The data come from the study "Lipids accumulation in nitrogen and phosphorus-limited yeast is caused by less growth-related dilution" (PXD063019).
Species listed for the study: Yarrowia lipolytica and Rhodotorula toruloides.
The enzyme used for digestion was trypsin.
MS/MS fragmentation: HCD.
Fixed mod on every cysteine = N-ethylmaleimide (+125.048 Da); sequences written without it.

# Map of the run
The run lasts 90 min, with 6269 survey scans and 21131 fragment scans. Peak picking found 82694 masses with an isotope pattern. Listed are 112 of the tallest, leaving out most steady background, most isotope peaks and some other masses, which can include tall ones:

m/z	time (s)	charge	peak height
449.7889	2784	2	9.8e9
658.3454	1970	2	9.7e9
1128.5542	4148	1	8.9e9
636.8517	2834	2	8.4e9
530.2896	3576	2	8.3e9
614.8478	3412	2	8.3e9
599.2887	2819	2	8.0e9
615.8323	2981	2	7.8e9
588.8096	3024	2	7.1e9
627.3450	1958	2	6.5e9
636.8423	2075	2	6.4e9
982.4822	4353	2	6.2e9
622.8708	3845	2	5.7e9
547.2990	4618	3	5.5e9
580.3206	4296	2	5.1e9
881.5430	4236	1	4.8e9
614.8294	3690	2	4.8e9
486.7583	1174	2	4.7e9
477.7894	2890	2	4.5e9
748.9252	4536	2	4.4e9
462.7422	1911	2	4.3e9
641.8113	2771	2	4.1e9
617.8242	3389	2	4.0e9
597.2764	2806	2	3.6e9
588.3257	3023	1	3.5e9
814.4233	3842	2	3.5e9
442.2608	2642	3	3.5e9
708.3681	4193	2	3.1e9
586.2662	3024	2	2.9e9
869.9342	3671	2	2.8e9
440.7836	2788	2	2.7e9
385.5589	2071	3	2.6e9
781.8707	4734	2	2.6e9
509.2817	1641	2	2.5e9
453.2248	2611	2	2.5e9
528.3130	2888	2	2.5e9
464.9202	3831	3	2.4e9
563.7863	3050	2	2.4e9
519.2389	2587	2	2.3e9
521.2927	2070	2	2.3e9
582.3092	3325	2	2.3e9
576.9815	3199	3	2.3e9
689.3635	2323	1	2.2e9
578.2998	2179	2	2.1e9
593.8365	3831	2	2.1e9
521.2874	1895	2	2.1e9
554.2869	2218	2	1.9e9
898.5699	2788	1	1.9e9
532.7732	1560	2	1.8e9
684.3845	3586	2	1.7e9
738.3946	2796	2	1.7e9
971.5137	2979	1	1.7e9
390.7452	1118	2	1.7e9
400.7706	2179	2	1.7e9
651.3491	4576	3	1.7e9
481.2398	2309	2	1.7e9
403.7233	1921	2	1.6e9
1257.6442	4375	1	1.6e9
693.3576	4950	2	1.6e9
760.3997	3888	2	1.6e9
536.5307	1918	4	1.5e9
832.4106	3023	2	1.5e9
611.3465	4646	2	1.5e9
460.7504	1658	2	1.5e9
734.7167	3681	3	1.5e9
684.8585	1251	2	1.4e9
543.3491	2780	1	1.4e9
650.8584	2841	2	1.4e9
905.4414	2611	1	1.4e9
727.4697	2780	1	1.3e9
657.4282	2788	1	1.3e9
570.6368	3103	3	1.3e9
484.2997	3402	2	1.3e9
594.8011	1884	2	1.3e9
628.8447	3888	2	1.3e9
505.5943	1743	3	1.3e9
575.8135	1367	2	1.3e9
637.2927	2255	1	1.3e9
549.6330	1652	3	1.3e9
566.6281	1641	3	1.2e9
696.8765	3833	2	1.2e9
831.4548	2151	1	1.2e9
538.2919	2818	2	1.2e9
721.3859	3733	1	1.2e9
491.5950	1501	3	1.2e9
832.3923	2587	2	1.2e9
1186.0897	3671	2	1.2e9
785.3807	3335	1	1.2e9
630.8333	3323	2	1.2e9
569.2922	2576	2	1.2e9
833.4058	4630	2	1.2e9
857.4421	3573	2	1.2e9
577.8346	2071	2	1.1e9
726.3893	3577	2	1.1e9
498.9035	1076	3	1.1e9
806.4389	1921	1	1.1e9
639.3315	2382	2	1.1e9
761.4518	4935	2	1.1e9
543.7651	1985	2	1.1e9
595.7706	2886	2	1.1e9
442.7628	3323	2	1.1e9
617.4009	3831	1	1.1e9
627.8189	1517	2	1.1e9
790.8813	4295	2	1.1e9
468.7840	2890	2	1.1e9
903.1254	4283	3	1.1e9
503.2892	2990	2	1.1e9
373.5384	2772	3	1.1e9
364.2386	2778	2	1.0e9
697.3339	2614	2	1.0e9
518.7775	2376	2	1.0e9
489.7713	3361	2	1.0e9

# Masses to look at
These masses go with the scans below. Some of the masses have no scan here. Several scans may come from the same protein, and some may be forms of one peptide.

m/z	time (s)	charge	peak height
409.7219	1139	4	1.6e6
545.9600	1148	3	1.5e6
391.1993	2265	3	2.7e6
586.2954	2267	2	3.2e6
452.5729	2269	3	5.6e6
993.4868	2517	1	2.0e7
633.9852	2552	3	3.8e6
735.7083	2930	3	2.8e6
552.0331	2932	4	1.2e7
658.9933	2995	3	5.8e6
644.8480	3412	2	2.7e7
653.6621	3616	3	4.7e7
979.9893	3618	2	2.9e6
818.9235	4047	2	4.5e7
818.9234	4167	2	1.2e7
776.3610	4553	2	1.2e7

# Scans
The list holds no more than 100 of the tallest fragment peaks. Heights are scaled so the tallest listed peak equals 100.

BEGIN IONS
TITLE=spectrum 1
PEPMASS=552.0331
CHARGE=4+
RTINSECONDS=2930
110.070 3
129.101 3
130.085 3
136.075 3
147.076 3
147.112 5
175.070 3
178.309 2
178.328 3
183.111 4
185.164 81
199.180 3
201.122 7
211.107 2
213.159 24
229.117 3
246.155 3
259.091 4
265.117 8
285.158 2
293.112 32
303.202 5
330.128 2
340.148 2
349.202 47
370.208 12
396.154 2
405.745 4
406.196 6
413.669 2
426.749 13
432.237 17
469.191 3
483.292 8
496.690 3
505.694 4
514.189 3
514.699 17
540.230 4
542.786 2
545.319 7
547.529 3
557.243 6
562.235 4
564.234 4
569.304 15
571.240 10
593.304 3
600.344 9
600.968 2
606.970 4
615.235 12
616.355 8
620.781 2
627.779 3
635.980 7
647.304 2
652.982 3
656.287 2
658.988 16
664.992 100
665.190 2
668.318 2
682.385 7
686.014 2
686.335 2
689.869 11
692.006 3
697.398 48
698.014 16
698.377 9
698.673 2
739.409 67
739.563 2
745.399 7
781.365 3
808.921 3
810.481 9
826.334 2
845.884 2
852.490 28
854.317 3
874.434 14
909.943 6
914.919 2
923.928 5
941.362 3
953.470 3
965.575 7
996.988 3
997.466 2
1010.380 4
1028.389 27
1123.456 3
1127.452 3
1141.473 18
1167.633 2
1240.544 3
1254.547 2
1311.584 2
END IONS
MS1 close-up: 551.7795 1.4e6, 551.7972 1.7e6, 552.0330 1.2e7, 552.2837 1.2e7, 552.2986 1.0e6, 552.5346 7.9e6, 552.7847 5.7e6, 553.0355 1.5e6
Call: LVSSSDHTPNSDLLGLHEGVK (prob. 0.99)
Fragment matches: H immonium at 110.07 | y1-H2O at 129.10 | y1-NH3 at 130.09 | SS-CO internal at 147.08 | y1 at 147.11 | SS internal at 175.07 | a2 at 185.16 | DL-CO internal at 201.12 | b2 at 213.16 | DL internal at 229.12 | y5++ at 285.16 | y3 at 303.20 | y7++ at 370.21 | y8++ at 426.75 | y9++ at 483.29 | precursor-H2O++++ at 547.53 | y5 at 569.30 | y17+++ at 606.97 | y18+++ at 635.98 | y19+++ at 664.99 | y6 at 682.39 | y13++ at 689.87 | y20+++ at 698.01 | y7 at 739.41 | y15++ at 808.92 | y8 at 852.49 | y17++ at 909.94 | y18++ at 953.47 | y9 at 965.58 | y19++ at 996.99 | y11 at 1167.63 | b12 at 1240.54

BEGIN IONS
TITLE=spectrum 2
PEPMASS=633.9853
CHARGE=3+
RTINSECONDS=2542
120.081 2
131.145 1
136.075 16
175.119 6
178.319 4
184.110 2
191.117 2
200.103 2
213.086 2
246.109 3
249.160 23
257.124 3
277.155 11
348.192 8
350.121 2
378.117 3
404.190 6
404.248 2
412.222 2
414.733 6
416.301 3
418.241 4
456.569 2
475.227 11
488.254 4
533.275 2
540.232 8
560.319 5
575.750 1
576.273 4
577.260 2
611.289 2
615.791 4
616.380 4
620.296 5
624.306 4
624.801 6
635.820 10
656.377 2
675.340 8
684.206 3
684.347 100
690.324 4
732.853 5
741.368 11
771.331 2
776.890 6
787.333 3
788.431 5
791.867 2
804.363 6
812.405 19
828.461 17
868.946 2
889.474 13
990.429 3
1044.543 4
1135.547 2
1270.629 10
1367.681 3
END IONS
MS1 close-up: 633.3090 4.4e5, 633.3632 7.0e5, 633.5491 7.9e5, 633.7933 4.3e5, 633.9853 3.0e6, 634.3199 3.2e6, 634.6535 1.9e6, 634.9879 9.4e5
Call: YLAANPPETDPDAELRK (prob. 0.99)
Fragment matches: Y immonium at 136.08 | DP internal at 213.09 | a2 at 249.16 | AAN internal at 257.12 | b2 at 277.16 | b3 at 348.19 | y7++ at 414.73 | y3 at 416.30 | b5 at 533.28 | PPETD internal at 540.23 | y5 at 616.38 | y11++ at 635.82 | y12-H2O++ at 675.34 | y12++ at 684.35 | y13-NH3++ at 732.85 | y13++ at 741.37 | y14++ at 776.89 | y15++ at 812.41 | y7 at 828.46 | y16++ at 868.95 | y9 at 1044.54 | y11 at 1270.63 | y12 at 1367.68

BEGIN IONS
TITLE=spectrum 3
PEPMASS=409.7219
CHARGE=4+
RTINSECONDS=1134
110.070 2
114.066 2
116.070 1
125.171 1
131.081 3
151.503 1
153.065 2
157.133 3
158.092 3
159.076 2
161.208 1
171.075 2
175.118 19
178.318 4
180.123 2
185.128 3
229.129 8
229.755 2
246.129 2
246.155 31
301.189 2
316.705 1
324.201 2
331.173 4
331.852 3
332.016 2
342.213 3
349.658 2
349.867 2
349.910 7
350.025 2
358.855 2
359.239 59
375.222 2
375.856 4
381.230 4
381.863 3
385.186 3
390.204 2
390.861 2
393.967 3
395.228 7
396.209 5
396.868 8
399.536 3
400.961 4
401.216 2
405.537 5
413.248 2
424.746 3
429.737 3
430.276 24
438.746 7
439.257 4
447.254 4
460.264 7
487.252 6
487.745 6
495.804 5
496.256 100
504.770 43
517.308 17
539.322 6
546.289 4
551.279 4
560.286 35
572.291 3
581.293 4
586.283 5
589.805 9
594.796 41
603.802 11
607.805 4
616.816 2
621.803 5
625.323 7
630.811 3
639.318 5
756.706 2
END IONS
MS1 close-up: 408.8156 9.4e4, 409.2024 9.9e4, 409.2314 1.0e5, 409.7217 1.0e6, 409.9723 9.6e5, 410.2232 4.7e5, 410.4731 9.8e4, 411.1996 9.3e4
Call: HRRPLESDQSALAR (prob. 0.99)
Fragment matches: H immonium at 110.07 | SA-CO internal at 131.08 | AL-CO internal at 157.13 | y1-NH3 at 158.09 | SA internal at 159.08 | y1 at 175.12 | y3++ at 180.12 | AL internal at 185.13 | y2-NH3 at 229.13 | y2 at 246.16 | b8+++ at 331.17 | y3-NH3 at 342.21 | y3 at 359.24 | b6++ at 395.23 | y4-NH3 at 413.25 | b7-H2O++ at 429.74 | y4 at 430.28 | b7++ at 438.75 | b8-H2O++ at 487.25 | b8-NH3++ at 487.75 | b8++ at 496.26 | y5 at 517.31 | b9-H2O++ at 551.28 | b9++ at 560.29 | b10-H2O++ at 594.80 | b10++ at 603.80 | b11-NH3++ at 630.81 | b11++ at 639.32

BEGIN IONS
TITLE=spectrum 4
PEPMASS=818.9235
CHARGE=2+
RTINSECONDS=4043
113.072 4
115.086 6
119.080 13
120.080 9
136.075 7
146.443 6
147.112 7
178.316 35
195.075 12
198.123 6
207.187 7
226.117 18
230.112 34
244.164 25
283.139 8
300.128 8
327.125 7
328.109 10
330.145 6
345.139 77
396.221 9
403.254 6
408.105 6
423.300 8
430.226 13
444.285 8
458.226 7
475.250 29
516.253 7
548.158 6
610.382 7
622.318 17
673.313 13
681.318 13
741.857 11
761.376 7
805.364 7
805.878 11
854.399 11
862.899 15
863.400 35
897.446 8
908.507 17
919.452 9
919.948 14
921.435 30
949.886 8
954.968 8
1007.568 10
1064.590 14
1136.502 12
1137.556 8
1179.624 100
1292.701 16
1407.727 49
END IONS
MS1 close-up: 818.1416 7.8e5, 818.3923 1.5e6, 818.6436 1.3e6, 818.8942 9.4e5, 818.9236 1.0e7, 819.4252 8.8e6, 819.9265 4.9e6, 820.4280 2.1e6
Call: TQDIN(deam)GVSTYISLPK (prob. 0.99)
Fragment matches: Y immonium at 136.08 | y1 at 147.11 | b2 at 230.11 | y2 at 244.16 | b3-H2O at 327.13 | b3-NH3 at 328.11 | b3 at 345.14 | a4 at 430.23 | y4 at 444.29 | b4 at 458.23 | y8 at 908.51 | y9 at 1007.57 | y10 at 1064.59 | y11 at 1179.62 | y12 at 1292.70 | y13 at 1407.73

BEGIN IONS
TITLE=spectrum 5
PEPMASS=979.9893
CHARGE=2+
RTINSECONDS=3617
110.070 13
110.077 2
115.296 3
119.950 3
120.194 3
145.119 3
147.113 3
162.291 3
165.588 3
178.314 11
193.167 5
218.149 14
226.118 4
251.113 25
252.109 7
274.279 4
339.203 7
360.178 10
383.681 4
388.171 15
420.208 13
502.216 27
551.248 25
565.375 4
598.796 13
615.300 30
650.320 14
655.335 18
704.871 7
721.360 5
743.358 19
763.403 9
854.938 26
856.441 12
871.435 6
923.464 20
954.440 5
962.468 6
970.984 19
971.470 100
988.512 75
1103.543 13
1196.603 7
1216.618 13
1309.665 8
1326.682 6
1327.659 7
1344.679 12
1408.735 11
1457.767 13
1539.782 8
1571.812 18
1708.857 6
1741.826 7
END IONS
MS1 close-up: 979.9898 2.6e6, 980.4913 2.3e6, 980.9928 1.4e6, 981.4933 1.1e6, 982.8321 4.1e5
Call: (ac)-AHHNIQLDPQLVMSDAK (prob. 0.99)
Fragment matches: H immonium at 110.07 | y1 at 147.11 | y2 at 218.15 | PQ internal at 226.12 | b2 at 251.11 | HN internal at 252.11 | PQL internal at 339.20 | a3 at 360.18 | b3 at 388.17 | y4 at 420.21 | b4 at 502.22 | y5 at 551.25 | b10++ at 598.80 | b5 at 615.30 | y6 at 650.32 | b11++ at 655.34 | b12++ at 704.87 | b6 at 743.36 | y7 at 763.40 | y15++ at 854.94 | b7 at 856.44 | y16++ at 923.46 | b8-NH3 at 954.44 | precursor-H2O++ at 970.98 | b8 at 971.47 | y9 at 988.51 | y10 at 1103.54 | y11 at 1216.62 | b11 at 1309.67 | y12-H2O at 1326.68 | y12-NH3 at 1327.66 | y12 at 1344.68 | b12 at 1408.74 | y13 at 1457.77 | b13 at 1539.78 | y14 at 1571.81 | y15 at 1708.86 | b15 at 1741.83

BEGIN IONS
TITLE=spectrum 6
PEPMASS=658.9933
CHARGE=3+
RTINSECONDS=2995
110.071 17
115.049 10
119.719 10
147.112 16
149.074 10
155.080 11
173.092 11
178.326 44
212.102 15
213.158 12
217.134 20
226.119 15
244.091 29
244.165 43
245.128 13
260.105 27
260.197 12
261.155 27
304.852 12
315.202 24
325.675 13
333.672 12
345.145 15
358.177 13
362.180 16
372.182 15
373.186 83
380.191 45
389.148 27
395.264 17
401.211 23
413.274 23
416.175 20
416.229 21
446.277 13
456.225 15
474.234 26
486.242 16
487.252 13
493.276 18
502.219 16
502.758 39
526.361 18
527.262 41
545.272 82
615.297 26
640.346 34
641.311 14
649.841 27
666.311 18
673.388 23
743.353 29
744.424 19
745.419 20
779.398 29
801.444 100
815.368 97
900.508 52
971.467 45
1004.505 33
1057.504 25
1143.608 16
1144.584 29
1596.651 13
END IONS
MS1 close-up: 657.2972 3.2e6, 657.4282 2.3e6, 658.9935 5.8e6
Against scan 5, this peptide measures about 15.99 Da heavier. Shared peaks include that scan's b4, b5, b6, b8 and y1. Shifted by that mass: scan 5's y6 to 666.31, y7 to 779.40, y9 to 1004.51.
Call: (ac)-AHHNIQLDPQLVM(ox)SDAK (prob. 0.90)
Fragment matches: H immonium at 110.07 | y1 at 147.11 | b6++ at 372.18 | b8++ at 486.24 | b4 at 502.22 | y9++ at 502.76 | b5 at 615.30 | y6 at 666.31 | b6 at 743.35 | y7 at 779.40 | b8 at 971.47 | y9 at 1004.51

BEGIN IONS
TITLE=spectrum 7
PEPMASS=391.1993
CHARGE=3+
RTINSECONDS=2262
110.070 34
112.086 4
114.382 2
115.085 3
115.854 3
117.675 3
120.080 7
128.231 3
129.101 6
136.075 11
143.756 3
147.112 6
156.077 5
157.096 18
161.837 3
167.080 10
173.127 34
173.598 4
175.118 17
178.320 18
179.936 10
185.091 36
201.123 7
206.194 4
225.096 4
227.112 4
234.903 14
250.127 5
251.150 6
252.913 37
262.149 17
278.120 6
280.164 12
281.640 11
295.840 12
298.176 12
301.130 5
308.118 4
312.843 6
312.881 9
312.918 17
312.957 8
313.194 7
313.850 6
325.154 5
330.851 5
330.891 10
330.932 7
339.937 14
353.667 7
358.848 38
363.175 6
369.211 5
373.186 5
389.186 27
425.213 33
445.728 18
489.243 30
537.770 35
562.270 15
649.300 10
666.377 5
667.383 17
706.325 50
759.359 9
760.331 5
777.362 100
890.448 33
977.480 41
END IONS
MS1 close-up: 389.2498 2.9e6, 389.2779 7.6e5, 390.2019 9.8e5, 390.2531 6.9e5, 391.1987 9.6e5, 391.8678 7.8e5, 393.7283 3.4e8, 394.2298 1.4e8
Call: PPSIAGSHYSR (prob. 0.99)
Fragment matches: H immonium at 110.07 | R-NH3 immonium at 112.09 | Y immonium at 136.08 | PS-CO internal at 157.10 | PS-H2O internal at 167.08 | SI-CO internal at 173.13 | y1 at 175.12 | PS internal at 185.09 | SI internal at 201.12 | SH internal at 225.10 | y2 at 262.15 | PSI-H2O internal at 280.16 | y4++ at 281.64 | PSI internal at 298.18 | HY internal at 301.13 | y5++ at 325.15 | y6++ at 353.67 | y10+++ at 358.85 | PSIA internal at 369.21 | y7++ at 389.19 | y3 at 425.21 | y8++ at 445.73 | y9++ at 489.24 | y10++ at 537.77 | y4 at 562.27 | y5 at 649.30 | y6 at 706.33 | y7-H2O at 759.36 | y7-NH3 at 760.33 | y7 at 777.36 | y8 at 890.45 | y9 at 977.48

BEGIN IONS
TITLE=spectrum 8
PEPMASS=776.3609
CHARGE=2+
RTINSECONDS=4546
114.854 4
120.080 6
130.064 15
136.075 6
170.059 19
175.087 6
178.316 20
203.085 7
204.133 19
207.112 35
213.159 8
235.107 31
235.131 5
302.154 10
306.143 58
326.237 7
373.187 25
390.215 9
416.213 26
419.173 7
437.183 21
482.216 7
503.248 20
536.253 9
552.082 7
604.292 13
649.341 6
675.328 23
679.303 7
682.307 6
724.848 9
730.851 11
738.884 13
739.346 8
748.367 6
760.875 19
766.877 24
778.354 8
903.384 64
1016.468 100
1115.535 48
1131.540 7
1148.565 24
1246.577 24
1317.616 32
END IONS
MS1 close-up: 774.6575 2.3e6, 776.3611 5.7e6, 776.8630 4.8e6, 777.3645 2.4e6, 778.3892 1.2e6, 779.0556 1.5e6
Call: SFAMVLCATSPDGK (prob. 0.99)
Fragment matches: F immonium at 120.08 | AM internal at 203.09 | y2 at 204.13 | a2 at 207.11 | VL internal at 213.16 | b2 at 235.11 | AMV internal at 302.15 | b3 at 306.14 | y4 at 416.21 | b4-H2O at 419.17 | b4 at 437.18 | y5 at 503.25 | b5 at 536.25 | y6 at 604.29 | b6 at 649.34 | y7 at 675.33 | y8 at 903.38 | y9 at 1016.47 | y10 at 1115.54 | y11 at 1246.58 | y12 at 1317.62

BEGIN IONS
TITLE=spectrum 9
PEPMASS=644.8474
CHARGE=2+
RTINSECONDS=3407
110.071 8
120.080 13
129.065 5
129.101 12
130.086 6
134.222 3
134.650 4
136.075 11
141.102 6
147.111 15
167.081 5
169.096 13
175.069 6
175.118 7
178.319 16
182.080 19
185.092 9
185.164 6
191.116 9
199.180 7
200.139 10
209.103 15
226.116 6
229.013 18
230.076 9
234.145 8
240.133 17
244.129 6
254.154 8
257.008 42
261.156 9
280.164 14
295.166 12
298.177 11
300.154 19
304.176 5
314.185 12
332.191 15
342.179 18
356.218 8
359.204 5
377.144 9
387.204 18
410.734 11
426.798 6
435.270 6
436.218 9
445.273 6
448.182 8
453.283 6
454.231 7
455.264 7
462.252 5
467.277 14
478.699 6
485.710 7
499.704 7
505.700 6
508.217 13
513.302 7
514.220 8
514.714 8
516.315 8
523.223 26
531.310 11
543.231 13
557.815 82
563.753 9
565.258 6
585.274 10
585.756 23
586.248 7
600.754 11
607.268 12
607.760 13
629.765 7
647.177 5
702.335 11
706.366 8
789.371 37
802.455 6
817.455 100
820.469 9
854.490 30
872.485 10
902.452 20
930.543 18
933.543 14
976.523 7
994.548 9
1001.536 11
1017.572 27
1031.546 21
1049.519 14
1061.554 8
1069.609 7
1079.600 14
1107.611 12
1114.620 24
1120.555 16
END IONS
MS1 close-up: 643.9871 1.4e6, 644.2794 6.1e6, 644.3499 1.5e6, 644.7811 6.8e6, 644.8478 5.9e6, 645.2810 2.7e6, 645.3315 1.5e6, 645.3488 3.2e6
Call: SSPSLPRPATLY (prob. 0.99)
Fragment matches: Y immonium at 136.08 | b2 at 175.07 | y1 at 182.08 | a3 at 244.13 | PSL-H2O internal at 280.16 | y2 at 295.17 | PSL internal at 298.18 | b5-H2O at 454.23 | y10++ at 557.82 | y7 at 817.46 | y8 at 930.54 | b10-H2O at 976.52 | b10 at 994.55 | y9 at 1017.57 | b11 at 1107.61 | y10 at 1114.62

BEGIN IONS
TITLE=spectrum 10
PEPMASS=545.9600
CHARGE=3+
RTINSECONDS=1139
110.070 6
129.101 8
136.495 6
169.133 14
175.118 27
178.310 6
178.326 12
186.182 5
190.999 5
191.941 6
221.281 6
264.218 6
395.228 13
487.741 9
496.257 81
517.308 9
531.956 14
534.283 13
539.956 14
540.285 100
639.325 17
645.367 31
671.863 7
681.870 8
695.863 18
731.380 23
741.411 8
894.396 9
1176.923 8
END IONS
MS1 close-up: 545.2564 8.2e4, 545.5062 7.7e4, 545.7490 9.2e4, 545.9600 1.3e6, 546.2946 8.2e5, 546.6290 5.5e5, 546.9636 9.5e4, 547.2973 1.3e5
The same neutral mass as scan 3, at another charge and at about the same time. The peaks in common include that scan's b6++, b8++, b11++, y1 and y5.
Call: HRRPLESDQSALAR (prob. 0.99)
Fragment matches: H immonium at 110.07 | y1 at 175.12 | b6++ at 395.23 | b8-NH3++ at 487.74 | b8++ at 496.26 | y5 at 517.31 | precursor-H2O+++ at 539.96 | precursor-NH3+++ at 540.29 | b11++ at 639.33 | y6 at 645.37 | y12++ at 671.86 | b12++ at 695.86 | b13++ at 731.38

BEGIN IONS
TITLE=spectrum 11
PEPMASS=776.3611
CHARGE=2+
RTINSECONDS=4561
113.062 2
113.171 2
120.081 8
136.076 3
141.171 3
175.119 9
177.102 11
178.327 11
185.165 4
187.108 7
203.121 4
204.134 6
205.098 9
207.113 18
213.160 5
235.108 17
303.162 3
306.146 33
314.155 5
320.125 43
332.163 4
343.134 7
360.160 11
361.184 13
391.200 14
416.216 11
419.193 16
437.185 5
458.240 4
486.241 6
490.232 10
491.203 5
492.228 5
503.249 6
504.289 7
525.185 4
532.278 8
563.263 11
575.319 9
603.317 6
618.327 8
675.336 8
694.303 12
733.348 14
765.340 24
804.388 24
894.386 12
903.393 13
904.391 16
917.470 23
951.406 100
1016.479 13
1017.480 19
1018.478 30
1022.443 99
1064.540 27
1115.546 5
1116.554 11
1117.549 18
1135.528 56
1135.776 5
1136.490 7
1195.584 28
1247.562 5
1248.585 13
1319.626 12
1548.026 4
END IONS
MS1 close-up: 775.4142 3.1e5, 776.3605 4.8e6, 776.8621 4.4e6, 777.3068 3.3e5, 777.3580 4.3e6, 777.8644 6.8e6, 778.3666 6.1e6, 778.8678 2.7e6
The same precursor as scan 8 and at about the same time. The peaks in common include that scan's b4, y2, y4, y5, y7, y8, y9 and y10.
Call: SFAMVLCATSPDGK (prob. 0.99)
Fragment matches: F immonium at 120.08 | y2-NH3 at 187.11 | y2 at 204.13 | a2 at 207.11 | b2 at 235.11 | b3 at 306.15 | y4 at 416.22 | b4 at 437.19 | y5 at 503.25 | y7 at 675.34 | y8 at 903.39 | y9 at 1016.48 | y10 at 1115.55

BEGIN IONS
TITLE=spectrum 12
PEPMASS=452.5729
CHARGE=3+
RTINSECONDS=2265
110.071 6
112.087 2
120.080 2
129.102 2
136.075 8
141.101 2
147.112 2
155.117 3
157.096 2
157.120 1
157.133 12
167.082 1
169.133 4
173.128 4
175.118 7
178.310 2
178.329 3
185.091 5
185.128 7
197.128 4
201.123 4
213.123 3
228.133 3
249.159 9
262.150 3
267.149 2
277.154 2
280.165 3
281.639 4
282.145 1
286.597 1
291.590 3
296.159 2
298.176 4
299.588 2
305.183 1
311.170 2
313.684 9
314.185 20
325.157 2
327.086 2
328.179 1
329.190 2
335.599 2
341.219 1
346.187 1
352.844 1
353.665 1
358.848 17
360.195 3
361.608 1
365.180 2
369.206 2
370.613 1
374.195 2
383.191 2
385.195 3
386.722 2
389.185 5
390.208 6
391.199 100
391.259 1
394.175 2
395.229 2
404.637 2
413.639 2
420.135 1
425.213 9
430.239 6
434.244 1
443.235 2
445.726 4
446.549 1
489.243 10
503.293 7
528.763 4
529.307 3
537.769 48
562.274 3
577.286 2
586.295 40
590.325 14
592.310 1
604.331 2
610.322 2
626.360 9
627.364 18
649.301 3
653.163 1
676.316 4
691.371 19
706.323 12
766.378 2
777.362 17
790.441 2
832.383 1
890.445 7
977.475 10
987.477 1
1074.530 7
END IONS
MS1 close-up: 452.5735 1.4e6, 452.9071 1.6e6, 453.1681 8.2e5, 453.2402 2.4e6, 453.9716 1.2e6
Relative to scan 7, the neutral mass is about 184.12 Da heavier. The peaks in common include scan 7's y7, y7++, y8, y8++, y9, y9++, y10++ and y10+++.
Call: LAPPSIAGSHYSR (prob. 0.99)
Fragment matches: H immonium at 110.07 | R-NH3 immonium at 112.09 | Y immonium at 136.08 | a2 at 157.13 | y1 at 175.12 | b2 at 185.13 | y2 at 262.15 | PSI-H2O internal at 280.17 | y4++ at 281.64 | PPS internal at 282.15 | PSI internal at 298.18 | y5++ at 325.16 | y6++ at 353.67 | y10+++ at 358.85 | y7++ at 389.19 | y11+++ at 391.20 | PPSI internal at 395.23 | y3 at 425.21 | y8++ at 445.73 | y9++ at 489.24 | y10-H2O++ at 528.76 | y10++ at 537.77 | y4 at 562.27 | y11-H2O++ at 577.29 | y11++ at 586.30 | y5 at 649.30 | y6 at 706.32 | y7 at 777.36 | y8 at 890.45 | y9 at 977.48 | y10 at 1074.53

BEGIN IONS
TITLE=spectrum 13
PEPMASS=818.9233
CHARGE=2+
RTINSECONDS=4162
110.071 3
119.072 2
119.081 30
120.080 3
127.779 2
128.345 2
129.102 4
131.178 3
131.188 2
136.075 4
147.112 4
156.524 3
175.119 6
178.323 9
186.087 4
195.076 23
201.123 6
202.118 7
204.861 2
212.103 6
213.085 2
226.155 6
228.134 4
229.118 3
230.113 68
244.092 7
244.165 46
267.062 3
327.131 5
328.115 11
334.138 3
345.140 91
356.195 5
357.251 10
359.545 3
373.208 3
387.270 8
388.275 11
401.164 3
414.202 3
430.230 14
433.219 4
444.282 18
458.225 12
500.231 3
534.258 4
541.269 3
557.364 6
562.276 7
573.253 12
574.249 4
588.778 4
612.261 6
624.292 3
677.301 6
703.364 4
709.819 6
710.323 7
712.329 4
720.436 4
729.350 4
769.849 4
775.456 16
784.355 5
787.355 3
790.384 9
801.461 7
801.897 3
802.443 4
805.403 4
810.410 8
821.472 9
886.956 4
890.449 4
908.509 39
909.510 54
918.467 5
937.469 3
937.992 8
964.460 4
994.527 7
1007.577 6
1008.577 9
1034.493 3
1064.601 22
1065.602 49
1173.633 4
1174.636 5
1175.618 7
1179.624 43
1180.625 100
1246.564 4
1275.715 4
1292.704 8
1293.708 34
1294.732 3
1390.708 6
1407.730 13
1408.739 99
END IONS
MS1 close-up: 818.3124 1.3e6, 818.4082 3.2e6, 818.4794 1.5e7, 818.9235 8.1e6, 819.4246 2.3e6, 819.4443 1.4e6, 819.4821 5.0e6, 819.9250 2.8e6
Same precursor as scan 4, but 2 min later. Shared peaks include scan 4's y2, y4, y8, y9, y10, y11, y12 and y13.
Call: TQDIN(deam)GVSTYISLPK (prob. 0.99)
Fragment matches: y1-H2O at 129.10 | Y immonium at 136.08 | y1 at 147.11 | IS internal at 201.12 | a2 at 202.12 | b2-H2O at 212.10 | b2-NH3 at 213.09 | y2-H2O at 226.16 | DI internal at 229.12 | b2 at 230.11 | QD internal at 244.09 | y2 at 244.17 | b3-H2O at 327.13 | b3-NH3 at 328.12 | b3 at 345.14 | y3 at 357.25 | DIN(deam)G internal at 401.16 | a4 at 430.23 | y4 at 444.28 | b4 at 458.23 | y5 at 557.36 | b5 at 573.25 | b6-H2O at 612.26 | y6 at 720.44 | b7 at 729.35 | precursor-NH3++ at 810.41 | y7 at 821.47 | y8 at 908.51 | y9 at 1007.58 | y10 at 1064.60 | y11 at 1179.62 | y12 at 1292.70 | y13-NH3 at 1390.71 | y13 at 1407.73

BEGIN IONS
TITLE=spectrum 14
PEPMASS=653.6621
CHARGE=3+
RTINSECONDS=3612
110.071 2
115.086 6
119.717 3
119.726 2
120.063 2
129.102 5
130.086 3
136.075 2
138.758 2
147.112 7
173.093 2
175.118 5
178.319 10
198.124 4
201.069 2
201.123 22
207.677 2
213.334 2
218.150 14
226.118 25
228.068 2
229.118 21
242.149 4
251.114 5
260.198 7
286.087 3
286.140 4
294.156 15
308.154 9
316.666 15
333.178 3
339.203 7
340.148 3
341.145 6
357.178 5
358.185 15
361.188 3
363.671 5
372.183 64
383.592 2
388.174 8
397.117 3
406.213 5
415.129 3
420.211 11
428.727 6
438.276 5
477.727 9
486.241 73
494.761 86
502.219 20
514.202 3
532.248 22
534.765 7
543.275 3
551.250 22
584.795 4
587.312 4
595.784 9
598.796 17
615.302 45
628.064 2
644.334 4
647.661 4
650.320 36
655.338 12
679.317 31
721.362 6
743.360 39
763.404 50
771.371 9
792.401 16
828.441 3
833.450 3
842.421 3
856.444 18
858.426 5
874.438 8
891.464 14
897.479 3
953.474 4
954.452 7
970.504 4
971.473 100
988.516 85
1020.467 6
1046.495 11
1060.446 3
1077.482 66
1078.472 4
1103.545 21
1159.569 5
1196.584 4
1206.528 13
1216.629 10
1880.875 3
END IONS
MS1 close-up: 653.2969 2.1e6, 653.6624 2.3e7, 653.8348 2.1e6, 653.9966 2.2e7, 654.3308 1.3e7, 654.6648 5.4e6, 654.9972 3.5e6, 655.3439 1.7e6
The same neutral mass as scan 5, in a different charge state and at about the same time. Recurring here: that scan's y2, y4, y5, y6, y7, y9, y10 and y11.
Call: (ac)-AHHNIQLDPQLVMSDAK (prob. 0.99)
Fragment matches: H immonium at 110.07 | y1-H2O at 129.10 | y1-NH3 at 130.09 | y1 at 147.11 | PQ-CO internal at 198.12 | y2-NH3 at 201.12 | y2 at 218.15 | PQ internal at 226.12 | IQ internal at 242.15 | b2 at 251.11 | b5++ at 308.15 | y3 at 333.18 | PQL internal at 339.20 | DPQ internal at 341.15 | QLD internal at 357.18 | b6-NH3++ at 363.67 | b6++ at 372.18 | b3 at 388.17 | y4 at 420.21 | b7++ at 428.73 | PQLV internal at 438.28 | b8-NH3++ at 477.73 | b8++ at 486.24 | y9++ at 494.76 | b4 at 502.22 | b9++ at 534.77 | y10-H2O++ at 543.28 | y5 at 551.25 | b10++ at 598.80 | b5 at 615.30 | precursor-H2O+++ at 647.66 | y6 at 650.32 | b11++ at 655.34 | b6 at 743.36 | y7 at 763.40 | b7 at 856.44 | y8-NH3 at 874.44 | y8 at 891.46 | b8-NH3 at 954.45 | y9-H2O at 970.50 | b8 at 971.47 | y9 at 988.52 | y10 at 1103.55 | b10 at 1196.58 | y11 at 1216.63
Looks chimeric with: VEGCLFGNGER/2 at m/z 653.30, with y1 at 175.12 | b2 at 229.12 | b3 at 286.14 | y5 at 532.25 | y6 at 679.32 | y7 at 792.40 | y8 at 1020.47 | y9 at 1077.48 | y10 at 1206.53

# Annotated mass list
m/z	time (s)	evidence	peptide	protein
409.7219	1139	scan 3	HRRPLESDQSALAR	Uncharacterized protein (A0A0K3CR62)
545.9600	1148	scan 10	HRRPLESDQSALAR	Uncharacterized protein (A0A0K3CR62)
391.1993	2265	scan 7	PPSIAGSHYSR	Uncharacterized protein (A0A2T0ABS1)
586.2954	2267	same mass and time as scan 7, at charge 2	PPSIAGSHYSR	Uncharacterized protein (A0A2T0ABS1)
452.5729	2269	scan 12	LAPPSIAGSHYSR	Uncharacterized protein (A0A2T0ABS1)
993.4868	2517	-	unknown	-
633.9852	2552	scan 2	YLAANPPETDPDAELRK	Uncharacterized protein (A0A0K3CR62)
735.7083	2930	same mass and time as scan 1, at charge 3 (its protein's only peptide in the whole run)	LVSSSDHTPNSDLLGLHEGVK	GrpE protein homolog (A0A0K3CEG9) (rests on one peptide)
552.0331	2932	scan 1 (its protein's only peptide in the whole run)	LVSSSDHTPNSDLLGLHEGVK	GrpE protein homolog (A0A0K3CEG9) (rests on one peptide)
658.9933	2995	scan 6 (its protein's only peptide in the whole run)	(ac)-AHHNIQLDPQLVM(ox)SDAK	Hmg20b-like protein (A0A511K7G7) (rests on one peptide)
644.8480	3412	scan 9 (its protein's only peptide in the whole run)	SSPSLPRPATLY	Uncharacterized protein (A0A0K3CL04) (rests on one peptide)
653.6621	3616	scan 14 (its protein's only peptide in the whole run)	(ac)-AHHNIQLDPQLVMSDAK	Hmg20b-like protein (A0A511K7G7) (rests on one peptide)
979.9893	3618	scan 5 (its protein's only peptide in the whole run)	(ac)-AHHNIQLDPQLVMSDAK	Hmg20b-like protein (A0A511K7G7) (rests on one peptide)
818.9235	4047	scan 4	TQDIN(deam)GVSTYISLPK	Alpha beta-hydrolase (A0A0K3CUT2)
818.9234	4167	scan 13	TQDIN(deam)GVSTYISLPK	Alpha beta-hydrolase (A0A0K3CUT2)
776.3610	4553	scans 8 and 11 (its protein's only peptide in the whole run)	SFAMVLCATSPDGK	BY PROTMAP: gi|472584903|gb|EMS22478.1| tRNA binding protein [Rhodosporidium toruloides NP11] gi|647400962|emb|CDR46849.1| RHTO0S13e02520g1_1 [Rhodosporidium toruloides] (A0A0K3CS06) (rests on one peptide)

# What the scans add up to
- Scans 2, 3 and 10: 2 peptides of Uncharacterized protein (FGENESH: predicted gene_17.207, A0A0K3CR62). These scans cover residues 298-311 and 314-330 of its 359 residues.
- Scans 7 and 12: 2 peptides of Uncharacterized protein (AAT19DRAFT_14472, A0A2T0ABS1). These scans cover residues 23-35 of its 325 residues.